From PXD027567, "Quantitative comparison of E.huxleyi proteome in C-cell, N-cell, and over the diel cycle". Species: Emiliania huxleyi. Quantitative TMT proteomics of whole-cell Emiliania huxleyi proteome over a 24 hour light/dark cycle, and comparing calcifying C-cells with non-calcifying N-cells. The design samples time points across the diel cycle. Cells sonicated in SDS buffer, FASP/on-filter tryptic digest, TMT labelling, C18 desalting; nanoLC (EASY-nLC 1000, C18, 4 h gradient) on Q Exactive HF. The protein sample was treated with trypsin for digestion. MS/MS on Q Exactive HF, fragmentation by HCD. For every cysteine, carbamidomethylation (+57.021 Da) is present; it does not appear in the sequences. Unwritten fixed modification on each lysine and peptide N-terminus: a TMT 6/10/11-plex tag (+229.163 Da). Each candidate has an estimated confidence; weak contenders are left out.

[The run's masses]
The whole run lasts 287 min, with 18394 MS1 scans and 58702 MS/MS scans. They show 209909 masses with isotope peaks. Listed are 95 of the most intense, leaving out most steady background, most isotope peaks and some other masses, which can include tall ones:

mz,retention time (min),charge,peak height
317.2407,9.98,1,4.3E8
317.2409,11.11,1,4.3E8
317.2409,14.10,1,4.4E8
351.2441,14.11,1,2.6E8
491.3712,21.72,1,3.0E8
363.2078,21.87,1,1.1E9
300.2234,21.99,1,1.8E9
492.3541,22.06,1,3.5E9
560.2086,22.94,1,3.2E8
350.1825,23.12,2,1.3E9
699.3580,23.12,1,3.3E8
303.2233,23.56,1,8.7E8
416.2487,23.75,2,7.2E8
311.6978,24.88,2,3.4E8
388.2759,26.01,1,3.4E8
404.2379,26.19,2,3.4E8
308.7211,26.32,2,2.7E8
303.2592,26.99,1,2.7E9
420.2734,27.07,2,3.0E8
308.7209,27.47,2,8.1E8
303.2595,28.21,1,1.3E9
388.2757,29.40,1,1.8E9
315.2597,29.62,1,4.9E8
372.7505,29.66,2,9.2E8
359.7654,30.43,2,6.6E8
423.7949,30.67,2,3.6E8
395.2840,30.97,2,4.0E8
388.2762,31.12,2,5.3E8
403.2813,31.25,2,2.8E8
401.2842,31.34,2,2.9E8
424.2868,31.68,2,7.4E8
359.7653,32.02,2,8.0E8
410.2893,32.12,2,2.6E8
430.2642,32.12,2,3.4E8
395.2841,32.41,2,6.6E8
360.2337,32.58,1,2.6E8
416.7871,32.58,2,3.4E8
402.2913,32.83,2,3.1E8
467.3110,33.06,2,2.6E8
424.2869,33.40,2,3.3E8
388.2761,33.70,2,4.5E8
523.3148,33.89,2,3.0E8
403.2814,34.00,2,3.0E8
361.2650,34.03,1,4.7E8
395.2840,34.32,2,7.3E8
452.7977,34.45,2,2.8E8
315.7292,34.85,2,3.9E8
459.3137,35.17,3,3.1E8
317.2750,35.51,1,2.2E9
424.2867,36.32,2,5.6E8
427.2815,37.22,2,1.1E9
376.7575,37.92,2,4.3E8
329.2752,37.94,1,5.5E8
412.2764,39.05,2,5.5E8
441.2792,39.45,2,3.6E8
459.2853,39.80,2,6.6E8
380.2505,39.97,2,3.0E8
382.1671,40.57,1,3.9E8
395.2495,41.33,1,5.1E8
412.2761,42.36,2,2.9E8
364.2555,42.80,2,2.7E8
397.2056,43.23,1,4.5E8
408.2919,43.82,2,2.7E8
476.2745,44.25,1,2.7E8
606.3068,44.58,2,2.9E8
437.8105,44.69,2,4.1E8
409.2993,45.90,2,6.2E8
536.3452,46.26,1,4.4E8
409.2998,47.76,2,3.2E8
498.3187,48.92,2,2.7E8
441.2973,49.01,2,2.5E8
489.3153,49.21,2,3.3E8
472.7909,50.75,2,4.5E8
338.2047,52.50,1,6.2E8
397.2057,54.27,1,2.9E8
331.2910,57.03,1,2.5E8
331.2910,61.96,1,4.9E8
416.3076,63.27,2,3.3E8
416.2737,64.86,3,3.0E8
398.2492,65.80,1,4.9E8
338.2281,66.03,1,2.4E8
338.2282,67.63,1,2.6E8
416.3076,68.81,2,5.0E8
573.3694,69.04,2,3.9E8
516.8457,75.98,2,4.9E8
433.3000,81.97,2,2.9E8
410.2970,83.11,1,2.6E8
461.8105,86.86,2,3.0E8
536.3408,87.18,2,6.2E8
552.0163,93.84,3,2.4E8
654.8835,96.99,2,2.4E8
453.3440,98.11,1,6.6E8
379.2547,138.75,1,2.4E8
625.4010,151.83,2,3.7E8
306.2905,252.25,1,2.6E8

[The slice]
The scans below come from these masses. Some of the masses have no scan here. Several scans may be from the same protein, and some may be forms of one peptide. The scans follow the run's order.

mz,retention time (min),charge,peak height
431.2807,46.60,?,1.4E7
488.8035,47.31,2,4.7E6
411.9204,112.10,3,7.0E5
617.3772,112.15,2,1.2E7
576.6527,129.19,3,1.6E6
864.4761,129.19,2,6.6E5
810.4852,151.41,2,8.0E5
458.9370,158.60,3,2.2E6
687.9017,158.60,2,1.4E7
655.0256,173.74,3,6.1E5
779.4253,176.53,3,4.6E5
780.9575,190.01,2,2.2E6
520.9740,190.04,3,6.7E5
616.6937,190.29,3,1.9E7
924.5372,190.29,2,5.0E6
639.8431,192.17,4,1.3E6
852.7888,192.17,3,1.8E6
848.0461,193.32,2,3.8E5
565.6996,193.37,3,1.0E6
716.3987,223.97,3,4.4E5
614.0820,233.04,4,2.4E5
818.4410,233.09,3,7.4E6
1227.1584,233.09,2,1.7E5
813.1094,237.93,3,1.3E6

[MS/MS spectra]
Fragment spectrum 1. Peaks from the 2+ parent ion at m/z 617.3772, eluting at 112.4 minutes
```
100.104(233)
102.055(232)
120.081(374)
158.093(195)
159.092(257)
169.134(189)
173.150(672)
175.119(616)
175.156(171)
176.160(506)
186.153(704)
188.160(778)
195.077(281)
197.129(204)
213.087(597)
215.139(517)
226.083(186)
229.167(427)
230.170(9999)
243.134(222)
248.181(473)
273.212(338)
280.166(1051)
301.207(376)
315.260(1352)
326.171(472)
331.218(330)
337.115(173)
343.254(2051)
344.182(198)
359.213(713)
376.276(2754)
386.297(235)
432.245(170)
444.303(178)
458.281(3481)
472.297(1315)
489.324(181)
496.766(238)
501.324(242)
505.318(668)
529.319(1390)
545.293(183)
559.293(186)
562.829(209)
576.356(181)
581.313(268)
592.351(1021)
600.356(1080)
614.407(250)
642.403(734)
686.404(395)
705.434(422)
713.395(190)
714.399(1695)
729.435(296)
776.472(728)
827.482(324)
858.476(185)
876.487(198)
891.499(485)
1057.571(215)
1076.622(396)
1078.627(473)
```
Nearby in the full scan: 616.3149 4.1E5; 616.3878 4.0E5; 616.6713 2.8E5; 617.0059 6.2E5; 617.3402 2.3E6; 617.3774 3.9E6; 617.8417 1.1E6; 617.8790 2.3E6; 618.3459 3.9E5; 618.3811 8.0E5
Labelled peaks: 376.276 y1 +K | 505.318 y2 +E | 592.351 y3 +S | 705.434 y4 +L | 776.472 y5 +A | 891.499 y6 +D | 343.254 b1 +L | 458.281 b2 +D | 529.319 b3 +A | 642.403 b4 +L | 729.435 b5 +S | 858.476 b6 +E | 315.260 a1 | 501.324 a3 | 614.407 a4 | 102.055 imm(E) | 230.170 whole tag
Possible identities:
- LDALSEK: high
Protein: Uncharacterized protein (EHUX00137_LOCUS31465, A0A7S3WR29)

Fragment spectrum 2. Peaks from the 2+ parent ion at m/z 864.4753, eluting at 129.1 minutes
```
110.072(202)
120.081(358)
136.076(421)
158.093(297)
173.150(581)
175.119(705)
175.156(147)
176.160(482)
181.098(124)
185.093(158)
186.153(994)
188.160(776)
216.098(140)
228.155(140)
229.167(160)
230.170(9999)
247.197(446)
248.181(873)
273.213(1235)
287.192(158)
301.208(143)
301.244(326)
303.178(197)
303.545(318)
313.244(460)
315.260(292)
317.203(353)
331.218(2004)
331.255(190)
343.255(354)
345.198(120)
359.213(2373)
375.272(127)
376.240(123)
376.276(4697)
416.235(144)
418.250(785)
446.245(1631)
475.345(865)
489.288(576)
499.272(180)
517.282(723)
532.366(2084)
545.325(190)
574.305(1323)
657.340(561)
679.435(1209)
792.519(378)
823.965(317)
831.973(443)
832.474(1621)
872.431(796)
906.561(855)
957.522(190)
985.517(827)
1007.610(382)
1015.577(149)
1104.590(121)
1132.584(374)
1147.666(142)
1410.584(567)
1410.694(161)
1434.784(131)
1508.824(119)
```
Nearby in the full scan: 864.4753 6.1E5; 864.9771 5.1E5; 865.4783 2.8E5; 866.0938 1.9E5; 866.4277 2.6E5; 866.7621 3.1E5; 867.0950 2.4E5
Labelled peaks: 376.276 y1 +K | 475.345 y2 +V | 532.366 y3 +G | 679.435 y4 +F | 792.519 y5 +L | 906.561 y6 +N | 1007.610 y7 +T | 359.213 b1 +E | 446.245 b2 +S | 517.282 b3 +A | 574.305 b4 +G | 1147.666 y9-CH4SO | 499.272 b3-H2O | 657.340 b5-CH4SO | 872.431 b7-CH4SO | 985.517 b8-CH4SO | 1132.584 b9-CH4SO | 331.218 a1 | 418.250 a2 | 489.288 a3 | 832.474 parent-CH4SO++ | 216.098 int TN | 120.081 imm(F) | 230.170 whole tag
Possible identities:
- ESAGM[+15.9949]TNLFGVK: high
Protein: Fe/B12 periplasmic-binding domain-containing protein (EMIHUDRAFT_54552, R1EBU0)

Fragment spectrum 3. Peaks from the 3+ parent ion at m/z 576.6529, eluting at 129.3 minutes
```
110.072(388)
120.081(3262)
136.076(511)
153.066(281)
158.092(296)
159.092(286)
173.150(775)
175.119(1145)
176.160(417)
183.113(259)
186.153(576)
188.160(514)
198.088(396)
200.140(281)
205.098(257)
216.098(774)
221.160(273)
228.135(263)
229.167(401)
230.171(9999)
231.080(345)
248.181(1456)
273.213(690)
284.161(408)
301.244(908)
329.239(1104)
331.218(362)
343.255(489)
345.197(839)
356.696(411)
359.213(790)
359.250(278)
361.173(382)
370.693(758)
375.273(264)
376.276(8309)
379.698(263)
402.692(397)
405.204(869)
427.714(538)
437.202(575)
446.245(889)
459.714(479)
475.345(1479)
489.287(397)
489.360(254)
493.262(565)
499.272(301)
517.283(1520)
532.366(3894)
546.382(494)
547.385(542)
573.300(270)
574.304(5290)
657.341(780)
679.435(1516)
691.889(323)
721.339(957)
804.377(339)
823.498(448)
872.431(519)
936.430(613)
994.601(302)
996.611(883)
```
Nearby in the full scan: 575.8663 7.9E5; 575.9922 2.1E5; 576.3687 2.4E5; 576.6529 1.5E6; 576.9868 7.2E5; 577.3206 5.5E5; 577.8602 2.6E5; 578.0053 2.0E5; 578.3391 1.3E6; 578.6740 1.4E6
Same neutral mass as scan 2, in a different charge state and at about the same time. Shared peaks include that scan's b1, b2, b3, b4, y1, y2, y3 and y4.
Labelled peaks: 376.276 y1 +K | 475.345 y2 +V | 532.366 y3 +G | 679.435 y4 +F | 359.213 b1 +E | 446.245 b2 +S | 517.283 b3 +A | 574.304 b4 +G | 721.339 b5 +M[+15.9949] | 936.430 b7 +TN | 359.250 y1-NH3 | 499.272 b3-H2O | 657.341 b5-CH4SO | 804.377 b6-H2O | 872.431 b7-CH4SO | 331.218 a1 | 489.287 a3 | 198.088 int TN-H2O | 200.140 int NL-CO | 205.098 int FG | 216.098 int TN | 228.135 int NL | 120.081 imm(F) | 230.171 whole tag
Possible identities:
- ESAGM[+15.9949]TNLFGVK: high
Protein: Fe/B12 periplasmic-binding domain-containing protein (EMIHUDRAFT_54552, R1EBU0)

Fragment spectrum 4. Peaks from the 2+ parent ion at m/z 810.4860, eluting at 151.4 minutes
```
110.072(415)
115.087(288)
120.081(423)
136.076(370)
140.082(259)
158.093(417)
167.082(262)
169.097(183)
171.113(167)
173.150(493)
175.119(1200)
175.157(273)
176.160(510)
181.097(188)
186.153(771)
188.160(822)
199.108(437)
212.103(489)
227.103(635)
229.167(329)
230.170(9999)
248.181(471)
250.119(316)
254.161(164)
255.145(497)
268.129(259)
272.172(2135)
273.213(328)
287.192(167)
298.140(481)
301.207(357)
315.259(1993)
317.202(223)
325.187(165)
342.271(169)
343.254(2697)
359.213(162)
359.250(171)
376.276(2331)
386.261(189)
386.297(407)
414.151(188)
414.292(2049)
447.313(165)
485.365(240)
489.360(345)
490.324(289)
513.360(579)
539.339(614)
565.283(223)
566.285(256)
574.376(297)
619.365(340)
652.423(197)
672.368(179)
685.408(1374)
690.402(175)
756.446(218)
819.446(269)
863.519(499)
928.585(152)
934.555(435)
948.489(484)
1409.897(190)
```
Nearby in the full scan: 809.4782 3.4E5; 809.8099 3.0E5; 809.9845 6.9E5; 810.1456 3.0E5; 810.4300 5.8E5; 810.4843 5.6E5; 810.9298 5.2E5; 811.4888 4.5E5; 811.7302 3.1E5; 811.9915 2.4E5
Labelled peaks: 376.276 y1 +K | 539.339 y2 +Y | 652.423 y3 +L | 863.519 y5 +PN | 934.555 y6 +A | 343.254 b1 +L | 414.292 b2 +A | 513.360 b3 +V | 685.408 b5 +GD | 756.446 b6 +A | 359.250 y1-NH3 | 315.259 a1 | 386.297 a2 | 485.365 a3 | 325.187 int PNL | 136.076 imm(Y) | 230.170 whole tag
Possible identities:
- LAVGDAPNLYK as its M+1 isotope: high
Protein: Uncharacterized protein (EMIHUDRAFT_106258, R1D0T2)

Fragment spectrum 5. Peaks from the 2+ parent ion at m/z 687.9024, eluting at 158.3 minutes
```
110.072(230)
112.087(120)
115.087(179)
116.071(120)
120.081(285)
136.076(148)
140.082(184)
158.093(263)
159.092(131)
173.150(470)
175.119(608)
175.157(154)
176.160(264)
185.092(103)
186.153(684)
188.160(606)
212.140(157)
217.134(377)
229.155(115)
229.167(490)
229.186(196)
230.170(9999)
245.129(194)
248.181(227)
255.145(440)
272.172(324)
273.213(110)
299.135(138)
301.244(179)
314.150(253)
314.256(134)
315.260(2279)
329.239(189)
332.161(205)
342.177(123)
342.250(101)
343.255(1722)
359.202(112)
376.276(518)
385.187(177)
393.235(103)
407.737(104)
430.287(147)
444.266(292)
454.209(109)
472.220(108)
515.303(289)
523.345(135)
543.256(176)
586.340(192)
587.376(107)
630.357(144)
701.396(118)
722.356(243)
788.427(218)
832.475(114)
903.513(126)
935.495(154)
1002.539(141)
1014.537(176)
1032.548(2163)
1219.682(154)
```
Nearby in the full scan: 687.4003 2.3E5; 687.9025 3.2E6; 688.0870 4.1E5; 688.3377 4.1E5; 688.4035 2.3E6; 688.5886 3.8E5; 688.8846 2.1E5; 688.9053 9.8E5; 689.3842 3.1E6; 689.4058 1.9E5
Labelled peaks: 175.119 y1 +R | 272.172 y2 +P | 359.202 y3 +S | 630.357 y6 +SAL | 701.396 y7 +A | 788.427 y8 +S | 935.495 y9 +F | 1032.548 y10 +P | 343.255 b1 +I | 587.376 b3 +PF | 832.475 b6 +SAS | 903.513 b7 +A | 158.093 y1-NH3 | 255.145 y2-NH3 | 342.177 y3-NH3 | 1014.537 y10-H2O | 315.260 a1 | 314.150 int PFS-H2O | 332.161 int PFS | 112.087 imm(R-NH3) | 120.081 imm(F) | 230.170 whole tag
Possible identities:
- IPFSASALSPR: high
Protein: Fe/B12 periplasmic-binding domain-containing protein (EMIHUDRAFT_54552, R1EBU0)

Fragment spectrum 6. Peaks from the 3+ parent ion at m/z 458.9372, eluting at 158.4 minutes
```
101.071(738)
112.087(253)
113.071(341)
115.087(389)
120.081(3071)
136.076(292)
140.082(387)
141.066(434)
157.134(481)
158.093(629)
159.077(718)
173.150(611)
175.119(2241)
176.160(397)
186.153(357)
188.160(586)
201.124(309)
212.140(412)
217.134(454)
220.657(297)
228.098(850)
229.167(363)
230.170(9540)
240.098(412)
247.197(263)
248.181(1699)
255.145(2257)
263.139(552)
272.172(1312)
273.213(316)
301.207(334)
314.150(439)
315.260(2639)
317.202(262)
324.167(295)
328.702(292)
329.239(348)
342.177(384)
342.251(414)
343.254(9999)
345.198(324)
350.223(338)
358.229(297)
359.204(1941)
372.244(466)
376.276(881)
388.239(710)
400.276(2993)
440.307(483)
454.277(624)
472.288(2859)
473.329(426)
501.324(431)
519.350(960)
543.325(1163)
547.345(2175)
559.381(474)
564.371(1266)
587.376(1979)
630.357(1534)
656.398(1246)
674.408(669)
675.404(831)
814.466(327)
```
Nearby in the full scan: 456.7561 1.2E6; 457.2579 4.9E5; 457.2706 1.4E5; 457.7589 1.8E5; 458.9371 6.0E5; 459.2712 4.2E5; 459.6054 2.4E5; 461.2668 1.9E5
The same neutral mass as scan 5, in a different charge state and at about the same time. Recurring here: scan 5's b1, b3, y1, y2, y3 and y6.
Labelled peaks: 175.119 y1 +R | 272.172 y2 +P | 359.204 y3 +S | 472.288 y4 +L | 543.325 y5 +A | 630.357 y6 +S | 343.254 b1 +I | 440.307 b2 +P | 587.376 b3 +F | 674.408 b4 +S | 158.093 y1-NH3 | 255.145 y2-NH3 | 342.177 y3-NH3 | 454.277 y4-H2O | 656.398 b4-H2O | 814.466 b6-H2O | 315.260 a1 | 559.381 a3 | 141.066 int SA-H2O | 159.077 int SA | 201.124 int LS | 112.087 imm(R-NH3) | 120.081 imm(F) | 230.170 whole tag
Possible identities:
- IPFSASALSPR: high
Protein: Fe/B12 periplasmic-binding domain-containing protein (EMIHUDRAFT_54552, R1EBU0)

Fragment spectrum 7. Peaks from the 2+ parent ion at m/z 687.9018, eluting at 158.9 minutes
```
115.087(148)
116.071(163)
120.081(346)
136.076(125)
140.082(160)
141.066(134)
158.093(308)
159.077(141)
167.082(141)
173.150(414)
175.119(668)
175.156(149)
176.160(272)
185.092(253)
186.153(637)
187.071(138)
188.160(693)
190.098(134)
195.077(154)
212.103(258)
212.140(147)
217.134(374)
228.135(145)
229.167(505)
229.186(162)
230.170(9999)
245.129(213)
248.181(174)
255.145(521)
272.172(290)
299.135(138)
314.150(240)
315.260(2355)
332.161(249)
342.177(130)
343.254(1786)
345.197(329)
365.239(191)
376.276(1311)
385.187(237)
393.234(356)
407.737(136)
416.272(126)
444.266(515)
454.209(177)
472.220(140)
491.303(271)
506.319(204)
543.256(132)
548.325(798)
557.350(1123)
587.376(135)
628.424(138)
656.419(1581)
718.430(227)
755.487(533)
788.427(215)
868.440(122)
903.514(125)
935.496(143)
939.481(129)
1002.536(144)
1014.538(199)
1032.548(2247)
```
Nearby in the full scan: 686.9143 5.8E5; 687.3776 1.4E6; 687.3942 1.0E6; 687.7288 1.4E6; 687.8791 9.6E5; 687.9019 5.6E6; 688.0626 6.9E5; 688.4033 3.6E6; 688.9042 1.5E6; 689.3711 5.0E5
Same neutral mass as scan 6, at another charge and at about the same time. Shared peaks include scan 6's b1, b3, y1 and y2.
Labelled peaks: 175.119 y1 +R | 272.172 y2 +P | 788.427 y8 | 935.496 y9 +F | 1032.548 y10 +P | 343.254 b1 +I | 587.376 b3 +PF | 903.514 b7 | 158.093 y1-NH3 | 255.145 y2-NH3 | 342.177 y3-NH3 | 1014.538 y10-H2O | 315.260 a1 | 314.150 int PFS-H2O | 332.161 int PFS | 120.081 imm(F) | 230.170 whole tag
Possible identities:
- IPFSASALSPR: high
Protein: Fe/B12 periplasmic-binding domain-containing protein (EMIHUDRAFT_54552, R1EBU0)

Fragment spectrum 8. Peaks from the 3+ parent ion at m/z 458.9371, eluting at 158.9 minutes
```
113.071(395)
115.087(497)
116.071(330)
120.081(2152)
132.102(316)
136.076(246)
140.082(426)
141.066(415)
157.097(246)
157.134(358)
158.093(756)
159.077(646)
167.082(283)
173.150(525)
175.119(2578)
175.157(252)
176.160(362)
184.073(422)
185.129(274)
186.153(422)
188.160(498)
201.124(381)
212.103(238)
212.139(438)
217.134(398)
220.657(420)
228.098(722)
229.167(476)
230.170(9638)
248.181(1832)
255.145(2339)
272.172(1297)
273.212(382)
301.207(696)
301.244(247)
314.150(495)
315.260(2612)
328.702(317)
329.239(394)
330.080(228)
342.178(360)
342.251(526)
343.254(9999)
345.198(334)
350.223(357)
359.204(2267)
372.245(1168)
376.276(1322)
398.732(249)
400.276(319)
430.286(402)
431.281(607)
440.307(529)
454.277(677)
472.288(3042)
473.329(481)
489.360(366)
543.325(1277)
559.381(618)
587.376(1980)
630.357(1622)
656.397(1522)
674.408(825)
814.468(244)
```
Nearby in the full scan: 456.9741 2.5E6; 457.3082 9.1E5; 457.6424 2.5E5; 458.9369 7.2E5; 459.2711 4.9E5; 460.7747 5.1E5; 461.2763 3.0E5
Same precursor as scan 6. The peaks in common include that scan's b3, b4, y1, y2, y3, y4, y5 and y6.
Labelled peaks: 175.119 y1 +R | 272.172 y2 +P | 359.204 y3 +S | 472.288 y4 +L | 543.325 y5 +A | 630.357 y6 +S | 343.254 b1 +I | 440.307 b2 +P | 587.376 b3 +F | 674.408 b4 +S | 158.093 y1-NH3 | 255.145 y2-NH3 | 342.178 y3-NH3 | 454.277 y4-H2O | 656.397 b4-H2O | 814.468 b6-H2O | 315.260 a1 | 559.381 a3 | 141.066 int SA-H2O | 157.134 int AL-CO | 159.077 int SA | 185.129 int AL | 201.124 int LS | 120.081 imm(F) | 230.170 whole tag
Possible identities:
- IPFSASALSPR: high
Protein: Fe/B12 periplasmic-binding domain-containing protein (EMIHUDRAFT_54552, R1EBU0)

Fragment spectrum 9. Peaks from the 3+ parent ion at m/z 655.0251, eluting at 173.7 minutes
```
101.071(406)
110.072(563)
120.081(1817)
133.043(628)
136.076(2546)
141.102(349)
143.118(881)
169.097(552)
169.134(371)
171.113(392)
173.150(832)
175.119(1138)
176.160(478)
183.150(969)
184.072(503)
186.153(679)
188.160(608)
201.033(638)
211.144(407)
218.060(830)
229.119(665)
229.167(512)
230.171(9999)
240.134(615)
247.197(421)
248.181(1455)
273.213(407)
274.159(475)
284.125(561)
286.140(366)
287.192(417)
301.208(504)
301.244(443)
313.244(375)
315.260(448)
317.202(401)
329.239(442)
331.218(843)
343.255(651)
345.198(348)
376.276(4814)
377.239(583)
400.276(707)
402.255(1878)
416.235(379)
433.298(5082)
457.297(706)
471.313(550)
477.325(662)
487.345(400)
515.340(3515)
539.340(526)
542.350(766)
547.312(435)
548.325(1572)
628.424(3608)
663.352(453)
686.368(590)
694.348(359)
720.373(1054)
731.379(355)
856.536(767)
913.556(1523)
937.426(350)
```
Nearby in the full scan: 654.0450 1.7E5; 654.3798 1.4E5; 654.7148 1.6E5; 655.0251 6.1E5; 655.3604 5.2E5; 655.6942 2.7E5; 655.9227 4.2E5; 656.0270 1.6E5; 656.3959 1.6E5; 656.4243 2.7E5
Labelled peaks: 376.276 y1 +K | 433.298 y2 +G | 548.325 y3 +D | 663.352 y4 +D | 720.373 y5 +G | 937.426 y7 +GC | 331.218 b1 +T | 402.255 b2 +A | 515.340 b3 +I | 628.424 b4 +L | 856.536 b6 +LD | 913.556 b7 +G | 487.345 a3 | 286.140 int LDG | 133.043 imm(C(cam)) | 230.171 whole tag
Possible identities:
- TAILLDGIGCGDDGK: high
Protein: Fe/B12 periplasmic-binding domain-containing protein (EMIHUDRAFT_54552, R1EBU0)

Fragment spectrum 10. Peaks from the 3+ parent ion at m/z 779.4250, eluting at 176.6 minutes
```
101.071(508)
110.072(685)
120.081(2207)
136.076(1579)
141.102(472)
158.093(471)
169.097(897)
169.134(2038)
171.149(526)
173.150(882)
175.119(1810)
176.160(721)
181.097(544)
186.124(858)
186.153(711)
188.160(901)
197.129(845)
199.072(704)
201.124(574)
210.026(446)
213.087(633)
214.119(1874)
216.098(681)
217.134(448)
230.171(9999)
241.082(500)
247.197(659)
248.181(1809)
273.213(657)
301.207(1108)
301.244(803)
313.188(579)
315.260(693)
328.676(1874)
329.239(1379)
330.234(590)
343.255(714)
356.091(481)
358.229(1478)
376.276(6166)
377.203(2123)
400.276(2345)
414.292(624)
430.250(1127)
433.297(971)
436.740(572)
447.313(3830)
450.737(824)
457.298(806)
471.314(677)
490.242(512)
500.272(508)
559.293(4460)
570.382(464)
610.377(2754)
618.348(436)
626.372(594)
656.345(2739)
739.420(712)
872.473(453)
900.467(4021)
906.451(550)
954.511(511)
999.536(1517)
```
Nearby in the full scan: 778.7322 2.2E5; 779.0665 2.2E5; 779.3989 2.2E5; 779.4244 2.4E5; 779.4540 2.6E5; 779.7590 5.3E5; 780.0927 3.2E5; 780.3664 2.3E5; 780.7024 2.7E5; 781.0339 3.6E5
Labelled peaks: 376.276 y1 +K | 447.313 y2 +A | 610.377 y3 +Y | 739.420 y4 +E | 954.511 y6 +SQ | 301.207 b1 +A | 430.250 b2 +E | 559.293 b3 +E | 656.345 b4 +P | 900.467 b6 +PF | 999.536 b7 +V | 273.213 a1 | 872.473 a6 | 313.188 int VVN | 101.071 imm(Q) | 120.081 imm(F) | 136.076 imm(Y) | 230.171 whole tag
Possible identities:
- AEEPPFVVNVASQEYAK: high
Protein: Uncharacterized protein (EMIHUDRAFT_106258, R1D0T2)

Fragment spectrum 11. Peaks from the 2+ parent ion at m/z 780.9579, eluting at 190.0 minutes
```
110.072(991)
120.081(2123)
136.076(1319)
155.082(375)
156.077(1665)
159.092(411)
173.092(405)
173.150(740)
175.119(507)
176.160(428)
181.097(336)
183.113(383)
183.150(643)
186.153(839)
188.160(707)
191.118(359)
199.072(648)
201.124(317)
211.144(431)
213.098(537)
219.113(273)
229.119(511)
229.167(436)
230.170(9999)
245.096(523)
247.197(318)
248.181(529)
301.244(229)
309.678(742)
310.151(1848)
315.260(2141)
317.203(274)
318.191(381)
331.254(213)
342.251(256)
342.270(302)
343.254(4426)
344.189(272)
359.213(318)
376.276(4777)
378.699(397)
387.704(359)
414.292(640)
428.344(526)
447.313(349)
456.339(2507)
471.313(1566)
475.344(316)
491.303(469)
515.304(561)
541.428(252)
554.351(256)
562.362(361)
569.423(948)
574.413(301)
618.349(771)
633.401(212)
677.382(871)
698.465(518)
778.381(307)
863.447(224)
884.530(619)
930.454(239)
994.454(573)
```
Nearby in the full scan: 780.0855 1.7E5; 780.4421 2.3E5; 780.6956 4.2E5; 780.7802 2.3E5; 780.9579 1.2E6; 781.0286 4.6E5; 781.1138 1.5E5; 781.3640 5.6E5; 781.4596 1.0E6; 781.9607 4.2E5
Labelled peaks: 376.276 y1 +K | 491.303 y2 +D | 677.382 y3 +W | 863.447 y5 +AD | 343.254 b1 +L | 456.339 b2 +L | 569.423 b3 +I | 698.465 b4 +E | 884.530 b6 +AD | 387.704 y4-H2O++ | 315.260 a1 | 428.344 a2 | 541.428 a3 | 159.092 imm(W) | 230.170 whole tag
Possible identities:
- LLIEADWDK: high
Protein: Fe/B12 periplasmic-binding domain-containing protein (EMIHUDRAFT_54552, R1EBU0)

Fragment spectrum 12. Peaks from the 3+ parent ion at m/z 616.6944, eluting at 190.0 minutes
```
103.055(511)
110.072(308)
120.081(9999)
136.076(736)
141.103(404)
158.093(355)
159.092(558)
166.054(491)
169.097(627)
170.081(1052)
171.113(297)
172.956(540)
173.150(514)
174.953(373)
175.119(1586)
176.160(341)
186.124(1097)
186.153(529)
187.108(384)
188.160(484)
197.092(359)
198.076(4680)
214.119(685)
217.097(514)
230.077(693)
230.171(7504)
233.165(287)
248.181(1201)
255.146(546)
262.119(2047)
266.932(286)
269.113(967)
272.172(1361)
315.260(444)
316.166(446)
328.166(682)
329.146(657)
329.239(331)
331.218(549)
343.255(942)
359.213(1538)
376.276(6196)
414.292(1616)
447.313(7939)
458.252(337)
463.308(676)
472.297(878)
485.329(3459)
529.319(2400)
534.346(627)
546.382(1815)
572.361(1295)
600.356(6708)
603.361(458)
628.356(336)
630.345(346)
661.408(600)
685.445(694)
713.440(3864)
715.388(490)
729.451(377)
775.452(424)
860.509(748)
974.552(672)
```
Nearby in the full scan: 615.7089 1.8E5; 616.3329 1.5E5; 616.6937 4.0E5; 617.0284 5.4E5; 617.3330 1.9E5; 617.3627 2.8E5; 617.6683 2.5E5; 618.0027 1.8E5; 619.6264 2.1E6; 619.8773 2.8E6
Labelled peaks: 376.276 y1 +K | 447.313 y2 +A | 546.382 y3 +V | 661.408 y4 +D | 775.452 y5 +N | 359.213 b1 +E | 472.297 b2 +I | 529.319 b3 +G | 600.356 b4 +A | 713.440 b5 +I | 860.509 b6 +F | 974.552 b7 +N | 331.218 a1 | 572.361 a4 | 685.445 a5 | 171.113 int IG | 186.124 int NV-CO | 214.119 int NV | 230.077 int ND | 262.119 int FN | 329.146 int VND | 120.081 imm(F) | 230.171 whole tag
Possible identities:
- EIGAIFNVNDVAK: high
Protein: Fe/B12 periplasmic-binding domain-containing protein (EMIHUDRAFT_54552, R1EBU0)

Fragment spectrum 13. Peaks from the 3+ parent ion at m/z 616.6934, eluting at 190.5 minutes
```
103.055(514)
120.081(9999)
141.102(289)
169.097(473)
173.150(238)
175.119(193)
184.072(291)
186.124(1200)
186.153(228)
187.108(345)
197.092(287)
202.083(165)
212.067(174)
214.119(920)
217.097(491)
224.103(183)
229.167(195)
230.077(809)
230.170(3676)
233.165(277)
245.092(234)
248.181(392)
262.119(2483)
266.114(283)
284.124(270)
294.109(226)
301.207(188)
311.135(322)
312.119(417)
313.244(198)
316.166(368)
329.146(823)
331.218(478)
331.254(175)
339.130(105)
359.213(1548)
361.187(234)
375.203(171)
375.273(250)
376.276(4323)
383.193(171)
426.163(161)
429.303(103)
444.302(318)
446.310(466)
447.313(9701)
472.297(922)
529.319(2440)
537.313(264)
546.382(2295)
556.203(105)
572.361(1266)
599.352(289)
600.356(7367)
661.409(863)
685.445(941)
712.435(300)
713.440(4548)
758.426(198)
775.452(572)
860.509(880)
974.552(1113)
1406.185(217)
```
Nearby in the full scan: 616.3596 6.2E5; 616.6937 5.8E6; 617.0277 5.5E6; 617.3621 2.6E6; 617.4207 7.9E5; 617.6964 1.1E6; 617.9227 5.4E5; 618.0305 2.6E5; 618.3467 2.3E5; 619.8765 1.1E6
Same precursor as scan 12. The peaks in common include that scan's b5, b6, b7, y1, y2, y3, y4 and y5.
Labelled peaks: 376.276 y1 +K | 447.313 y2 +A | 546.382 y3 +V | 661.409 y4 +D | 775.452 y5 +N | 359.213 b1 +E | 472.297 b2 +I | 529.319 b3 +G | 600.356 b4 +A | 713.440 b5 +I | 860.509 b6 +F | 974.552 b7 +N | 429.303 y2-H2O | 758.426 y5-NH3 | 331.218 a1 | 444.302 a2 | 572.361 a4 | 685.445 a5 | 186.124 int NV-CO | 202.083 int ND-CO | 214.119 int NV | 230.077 int ND | 262.119 int FN | 329.146 int VND | 361.187 int FNV | 375.203 int IFN | 120.081 imm(F) | 230.170 whole tag
Possible identities:
- EIGAIFNVNDVAK: high
Protein: Fe/B12 periplasmic-binding domain-containing protein (EMIHUDRAFT_54552, R1EBU0)

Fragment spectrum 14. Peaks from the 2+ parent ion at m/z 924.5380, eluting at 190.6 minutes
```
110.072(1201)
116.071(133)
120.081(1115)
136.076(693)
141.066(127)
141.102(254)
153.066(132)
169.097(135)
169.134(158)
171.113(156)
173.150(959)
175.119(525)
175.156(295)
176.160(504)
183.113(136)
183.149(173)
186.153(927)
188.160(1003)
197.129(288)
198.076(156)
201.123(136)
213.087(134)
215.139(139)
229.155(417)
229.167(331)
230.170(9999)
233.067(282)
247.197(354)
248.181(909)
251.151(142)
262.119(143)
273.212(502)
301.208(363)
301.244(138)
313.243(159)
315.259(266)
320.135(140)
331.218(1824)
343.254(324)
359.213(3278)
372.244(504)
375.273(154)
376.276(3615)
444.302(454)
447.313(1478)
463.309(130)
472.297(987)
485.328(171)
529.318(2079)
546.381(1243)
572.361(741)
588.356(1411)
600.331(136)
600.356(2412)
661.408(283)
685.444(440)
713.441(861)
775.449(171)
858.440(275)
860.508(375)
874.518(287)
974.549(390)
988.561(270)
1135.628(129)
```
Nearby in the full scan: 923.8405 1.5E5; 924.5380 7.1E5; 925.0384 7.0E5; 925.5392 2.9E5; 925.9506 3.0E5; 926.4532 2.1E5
Same neutral mass as scan 12, at another charge. Shared peaks include that scan's b5, b6, b7, y1, y2, y3, y4 and y5.
Labelled peaks: 376.276 y1 +K | 447.313 y2 +A | 546.381 y3 +V | 661.408 y4 +D | 775.449 y5 +N | 874.518 y6 +V | 988.561 y7 +N | 1135.628 y8 +F | 359.213 b1 +E | 472.297 b2 +I | 529.318 b3 +G | 600.356 b4 +A | 713.441 b5 +I | 860.508 b6 +F | 974.549 b7 +N | 331.218 a1 | 444.302 a2 | 572.361 a4 | 685.444 a5 | 171.113 int IG | 262.119 int FN | 120.081 imm(F) | 230.170 whole tag
Possible identities:
- EIGAIFNVNDVAK: high
Protein: Fe/B12 periplasmic-binding domain-containing protein (EMIHUDRAFT_54552, R1EBU0)

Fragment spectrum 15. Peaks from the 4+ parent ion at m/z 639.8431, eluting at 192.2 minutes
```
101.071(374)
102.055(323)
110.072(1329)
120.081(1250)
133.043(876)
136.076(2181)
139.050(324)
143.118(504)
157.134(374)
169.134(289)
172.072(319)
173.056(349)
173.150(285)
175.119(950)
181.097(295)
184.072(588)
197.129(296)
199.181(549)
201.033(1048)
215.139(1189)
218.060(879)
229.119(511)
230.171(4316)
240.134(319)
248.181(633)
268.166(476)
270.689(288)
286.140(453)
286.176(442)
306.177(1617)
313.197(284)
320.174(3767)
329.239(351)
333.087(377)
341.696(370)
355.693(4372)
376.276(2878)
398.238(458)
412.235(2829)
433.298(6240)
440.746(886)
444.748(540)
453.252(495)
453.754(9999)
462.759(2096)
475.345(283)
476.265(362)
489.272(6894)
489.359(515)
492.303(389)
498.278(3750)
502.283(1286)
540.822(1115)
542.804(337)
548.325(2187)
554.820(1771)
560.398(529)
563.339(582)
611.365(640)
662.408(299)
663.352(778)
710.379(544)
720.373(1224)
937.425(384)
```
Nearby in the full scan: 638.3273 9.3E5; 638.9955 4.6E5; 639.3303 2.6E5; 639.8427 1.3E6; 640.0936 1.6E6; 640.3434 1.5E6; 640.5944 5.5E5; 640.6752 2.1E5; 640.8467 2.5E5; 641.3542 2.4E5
Against scan 9, the neutral mass is about 593.29 Da heavier. Recurring here: scan 9's y1, y2, y3, y4, y5 and y7.
Labelled peaks: 376.276 y1 +K | 433.298 y2 +G | 548.325 y3 +D | 663.352 y4 +D | 720.373 y5 +G | 937.425 y7 +GC | 502.283 b3 +NTG | 320.174 b4++ +H | 710.379 b5 +A | 355.693 b5++ | 412.235 b6++ +L | 462.759 b7++ +T | 498.278 b8++ +A | 554.820 b9++ +I | 611.365 b10++ +L | 453.754 b7-H2O++ | 489.272 b8-H2O++ | 173.056 int DG | 197.129 int LT-H2O | 215.139 int LT | 218.060 int GC | 229.119 int LD | 268.166 int ALT-H2O | 286.140 int LDG | 286.176 int ALT | 333.087 int CGD | 110.072 imm(H) | 133.043 imm(C(cam)) | 230.171 whole tag
Possible identities:
- NTGHALTAILLDGIGCGDDGK: high
Protein: Fe/B12 periplasmic-binding domain-containing protein (EMIHUDRAFT_54552, R1EBU0)

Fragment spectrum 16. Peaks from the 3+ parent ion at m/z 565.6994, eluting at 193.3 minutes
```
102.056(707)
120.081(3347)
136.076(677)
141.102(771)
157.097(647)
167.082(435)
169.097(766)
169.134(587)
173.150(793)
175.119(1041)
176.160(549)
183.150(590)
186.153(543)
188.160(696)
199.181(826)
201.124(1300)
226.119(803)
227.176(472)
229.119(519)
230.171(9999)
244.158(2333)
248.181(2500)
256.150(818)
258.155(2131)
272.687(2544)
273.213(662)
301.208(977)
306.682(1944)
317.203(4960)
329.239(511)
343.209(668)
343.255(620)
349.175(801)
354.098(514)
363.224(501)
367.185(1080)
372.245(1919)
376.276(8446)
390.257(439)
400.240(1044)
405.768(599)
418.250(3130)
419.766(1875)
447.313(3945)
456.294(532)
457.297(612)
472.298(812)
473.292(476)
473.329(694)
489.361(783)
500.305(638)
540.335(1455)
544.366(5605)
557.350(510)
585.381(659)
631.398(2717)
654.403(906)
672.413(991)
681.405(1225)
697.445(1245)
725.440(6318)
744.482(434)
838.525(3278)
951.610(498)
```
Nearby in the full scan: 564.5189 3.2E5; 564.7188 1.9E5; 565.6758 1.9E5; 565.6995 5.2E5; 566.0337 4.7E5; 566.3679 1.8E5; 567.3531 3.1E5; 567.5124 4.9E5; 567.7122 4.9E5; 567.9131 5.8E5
Labelled peaks: 376.276 y1 +K | 447.313 y2 +A | 544.366 y3 +P | 272.687 y3++ | 631.398 y4 +S | 744.482 y5 +L | 317.203 b1 +S | 418.250 b2 +T | 725.440 b5 +PPL | 838.525 b6 +L | 951.610 b7 +L | 400.240 b2-H2O | 390.257 a2 | 697.445 a5 | 141.102 int PA-CO | 169.097 int PA | 199.181 int LL-CO | 201.124 int LS | 227.176 int LL | 230.171 whole tag
Possible identities:
- STPPLLLLSPAK: high
Protein: Uncharacterized protein (EMIHUDRAFT_106258, R1D0T2)

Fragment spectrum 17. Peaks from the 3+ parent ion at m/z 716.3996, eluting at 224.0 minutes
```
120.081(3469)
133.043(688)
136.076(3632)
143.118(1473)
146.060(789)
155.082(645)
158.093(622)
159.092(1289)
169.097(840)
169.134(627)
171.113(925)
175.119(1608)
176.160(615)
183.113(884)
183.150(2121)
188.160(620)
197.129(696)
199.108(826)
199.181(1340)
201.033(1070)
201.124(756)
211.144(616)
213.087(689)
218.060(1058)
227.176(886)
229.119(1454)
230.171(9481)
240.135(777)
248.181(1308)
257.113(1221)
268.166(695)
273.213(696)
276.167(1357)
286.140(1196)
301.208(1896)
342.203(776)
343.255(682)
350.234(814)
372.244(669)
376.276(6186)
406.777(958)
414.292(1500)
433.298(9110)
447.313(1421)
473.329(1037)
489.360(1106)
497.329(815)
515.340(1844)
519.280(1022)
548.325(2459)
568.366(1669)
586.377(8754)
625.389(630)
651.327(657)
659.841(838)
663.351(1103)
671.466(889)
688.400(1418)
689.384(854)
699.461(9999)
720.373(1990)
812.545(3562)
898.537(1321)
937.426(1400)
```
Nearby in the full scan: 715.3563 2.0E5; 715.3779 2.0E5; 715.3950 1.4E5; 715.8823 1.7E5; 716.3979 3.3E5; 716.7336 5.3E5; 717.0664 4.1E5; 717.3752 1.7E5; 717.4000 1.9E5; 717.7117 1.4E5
Relative to scan 9, this peptide measures about 184.12 Da heavier. The peaks in common include scan 9's y1, y2, y3, y4, y5 and y7. Shifted by that mass: that scan's b1 to 515.340 (b3 here), b2 to 586.377 (b4 here), b3 to 699.461 (b5 here), b4 to 812.545 (b6 here).
Labelled peaks: 376.276 y1 +K | 433.298 y2 +G | 548.325 y3 +D | 663.351 y4 +D | 720.373 y5 +G | 937.426 y7 +GC | 301.208 b1 +A | 414.292 b2 +L | 515.340 b3 +T | 586.377 b4 +A | 699.461 b5 +I | 812.545 b6 +L | 497.329 b3-H2O | 568.366 b4-H2O | 273.213 a1 | 671.466 a5 | 143.118 int GI-CO | 171.113 int GI | 199.181 int IL-CO | 201.124 int LD-CO | 218.060 int GC | 227.176 int IL | 229.119 int LD | 286.140 int LDG | 342.203 int LLD | 133.043 imm(C(cam)) | 230.171 whole tag
Possible identities:
- ALTAILLDGIGCGDDGK: high
Protein: Fe/B12 periplasmic-binding domain-containing protein (EMIHUDRAFT_54552, R1EBU0)

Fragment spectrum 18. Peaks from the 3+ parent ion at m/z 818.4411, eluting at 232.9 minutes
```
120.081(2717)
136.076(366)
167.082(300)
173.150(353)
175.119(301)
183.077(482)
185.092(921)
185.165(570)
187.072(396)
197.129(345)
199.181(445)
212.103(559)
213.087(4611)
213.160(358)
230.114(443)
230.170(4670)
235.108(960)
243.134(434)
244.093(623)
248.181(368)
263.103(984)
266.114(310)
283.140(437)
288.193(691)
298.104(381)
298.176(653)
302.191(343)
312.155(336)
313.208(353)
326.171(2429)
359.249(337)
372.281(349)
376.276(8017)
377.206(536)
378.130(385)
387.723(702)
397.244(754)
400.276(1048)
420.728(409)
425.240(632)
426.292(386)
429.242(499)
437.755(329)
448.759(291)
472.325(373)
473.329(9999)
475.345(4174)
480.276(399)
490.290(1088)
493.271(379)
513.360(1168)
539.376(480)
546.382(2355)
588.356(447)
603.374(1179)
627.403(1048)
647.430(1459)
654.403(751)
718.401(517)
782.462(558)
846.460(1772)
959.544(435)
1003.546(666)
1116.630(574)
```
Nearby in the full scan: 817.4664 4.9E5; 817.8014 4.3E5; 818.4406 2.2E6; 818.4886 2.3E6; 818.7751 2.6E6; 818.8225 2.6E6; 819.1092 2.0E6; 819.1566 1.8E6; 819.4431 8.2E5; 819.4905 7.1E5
Labelled peaks: 376.276 y1 +K | 475.345 y2 +V | 546.382 y3 +A | 647.430 y4 +T | 377.206 b1 +M[+15.9949] | 490.290 b2 +L | 603.374 b3 +I | 718.401 b4 +D | 846.460 b5 +Q | 959.544 b6 +I | 359.249 y1-NH3 | 426.292 b2-CH4SO | 539.376 b3-CH4SO | 654.403 b4-CH4SO | 782.462 b5-CH4SO | 378.130 int DFD | 120.081 imm(F) | 230.170 whole tag
Possible identities:
- M[+15.9949]LIDQIEADFDAAQTAVK: high
Protein: Fe/B12 periplasmic-binding domain-containing protein (EMIHUDRAFT_54552, R1EBU0)
Likely co-fragmented peptide: GLINM[+15.9949]TQIPDIVILVDPK (3+), giving 400.276 b2 | 473.329 y2 | 513.360 b3 | 588.356 y3 | 627.403 b4 | 1003.546 b7 | 1116.630 b8

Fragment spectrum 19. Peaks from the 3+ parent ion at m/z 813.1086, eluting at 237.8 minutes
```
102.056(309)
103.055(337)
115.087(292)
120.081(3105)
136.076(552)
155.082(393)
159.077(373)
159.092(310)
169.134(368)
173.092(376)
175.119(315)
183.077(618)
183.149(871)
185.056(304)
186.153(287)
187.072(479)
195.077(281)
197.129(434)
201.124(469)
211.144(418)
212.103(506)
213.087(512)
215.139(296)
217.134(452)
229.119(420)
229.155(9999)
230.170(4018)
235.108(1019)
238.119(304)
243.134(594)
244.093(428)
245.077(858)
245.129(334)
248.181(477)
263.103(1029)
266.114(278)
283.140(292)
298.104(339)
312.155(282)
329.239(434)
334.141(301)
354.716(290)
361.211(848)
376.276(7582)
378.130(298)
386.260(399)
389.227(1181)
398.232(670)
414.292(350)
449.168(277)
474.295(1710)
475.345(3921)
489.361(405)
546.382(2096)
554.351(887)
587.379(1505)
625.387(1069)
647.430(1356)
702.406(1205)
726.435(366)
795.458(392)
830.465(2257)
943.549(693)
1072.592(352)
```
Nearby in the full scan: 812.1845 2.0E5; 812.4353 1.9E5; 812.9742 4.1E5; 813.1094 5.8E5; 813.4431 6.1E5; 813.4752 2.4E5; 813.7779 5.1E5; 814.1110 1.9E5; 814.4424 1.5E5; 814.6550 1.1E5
Relative to scan 18, this peptide measures about 16.00 Da lighter. Recurring here: that scan's y1, y2, y3 and y4. Moved by the same mass: scan 18's b1 to 361.211, b2 to 474.295, b3 to 587.379, b4 to 702.406, b5 to 830.465.
Labelled peaks: 376.276 y1 +K | 475.345 y2 +V | 546.382 y3 +A | 647.430 y4 +T | 361.211 b1 +M | 474.295 b2 +L | 587.379 b3 +I | 702.406 b4 +D | 830.465 b5 +Q | 943.549 b6 +I | 1072.592 b7 +E | 155.082 int TA-H2O | 159.077 int AD-CO | 173.092 int TA | 187.072 int AD | 201.124 int ID-CO | 215.139 int IE-CO | 229.119 int ID | 235.108 int DF-CO | 243.134 int IE | 244.093 int DQ | 263.103 int DF | 334.141 int ADF | 378.130 int DFD | 449.168 int ADFD | 102.056 imm(E) | 120.081 imm(F) | 230.170 whole tag
Possible identities:
- MLIDQIEADFDAAQTAVK: high
Protein: Fe/B12 periplasmic-binding domain-containing protein (EMIHUDRAFT_54552, R1EBU0)

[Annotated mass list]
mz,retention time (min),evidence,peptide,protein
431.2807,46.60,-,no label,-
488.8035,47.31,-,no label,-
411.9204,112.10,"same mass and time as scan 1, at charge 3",LDALSEK,Uncharacterized protein (A0A7S3WR29)
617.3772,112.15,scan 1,LDALSEK,Uncharacterized protein (A0A7S3WR29)
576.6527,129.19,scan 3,ESAGM[+15.9949]TNLFGVK,Fe/B12 periplasmic-binding domain-containing protein (R1EBU0)
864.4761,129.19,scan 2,ESAGM[+15.9949]TNLFGVK,Fe/B12 periplasmic-binding domain-containing protein (R1EBU0)
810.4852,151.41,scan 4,LAVGDAPNLYK as its M+1 isotope,Uncharacterized protein (R1D0T2)
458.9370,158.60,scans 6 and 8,IPFSASALSPR,Fe/B12 periplasmic-binding domain-containing protein (R1EBU0)
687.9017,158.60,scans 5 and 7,IPFSASALSPR,Fe/B12 periplasmic-binding domain-containing protein (R1EBU0)
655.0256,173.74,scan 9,TAILLDGIGCGDDGK,Fe/B12 periplasmic-binding domain-containing protein (R1EBU0)
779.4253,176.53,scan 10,AEEPPFVVNVASQEYAK,Uncharacterized protein (R1D0T2)
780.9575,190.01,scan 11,LLIEADWDK,Fe/B12 periplasmic-binding domain-containing protein (R1EBU0)
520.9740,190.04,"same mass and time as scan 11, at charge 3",LLIEADWDK,Fe/B12 periplasmic-binding domain-containing protein (R1EBU0)
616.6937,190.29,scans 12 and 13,EIGAIFNVNDVAK,Fe/B12 periplasmic-binding domain-containing protein (R1EBU0)
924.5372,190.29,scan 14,EIGAIFNVNDVAK,Fe/B12 periplasmic-binding domain-containing protein (R1EBU0)
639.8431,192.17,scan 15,NTGHALTAILLDGIGCGDDGK,Fe/B12 periplasmic-binding domain-containing protein (R1EBU0)
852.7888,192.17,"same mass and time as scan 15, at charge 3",NTGHALTAILLDGIGCGDDGK,Fe/B12 periplasmic-binding domain-containing protein (R1EBU0)
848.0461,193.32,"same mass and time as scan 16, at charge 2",STPPLLLLSPAK,Uncharacterized protein (R1D0T2)
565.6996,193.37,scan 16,STPPLLLLSPAK,Uncharacterized protein (R1D0T2)
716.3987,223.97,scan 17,ALTAILLDGIGCGDDGK,Fe/B12 periplasmic-binding domain-containing protein (R1EBU0)
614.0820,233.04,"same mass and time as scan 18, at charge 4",M[+15.9949]LIDQIEADFDAAQTAVK,Fe/B12 periplasmic-binding domain-containing protein (R1EBU0)
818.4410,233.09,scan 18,M[+15.9949]LIDQIEADFDAAQTAVK,Fe/B12 periplasmic-binding domain-containing protein (R1EBU0)
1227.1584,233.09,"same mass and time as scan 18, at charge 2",M[+15.9949]LIDQIEADFDAAQTAVK,Fe/B12 periplasmic-binding domain-containing protein (R1EBU0)
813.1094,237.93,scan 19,MLIDQIEADFDAAQTAVK,Fe/B12 periplasmic-binding domain-containing protein (R1EBU0)

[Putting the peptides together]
- Scans 2, 3, 5, 6, 7, 8, 9, 11, 12, 13, 14, 15, 17, 18 and 19: 8 peptides of Fe/B12 periplasmic-binding domain-containing protein (EMIHUDRAFT_54552, R1EBU0). These scans cover residues 150-201, 217-228, 255-263 and 291-301 of its 302 residues.
- Scans 4, 10 and 16: 3 peptides of Uncharacterized protein (EMIHUDRAFT_106258, R1D0T2). These scans cover residues 3-14, 140-150 and 162-178 of its 268 residues.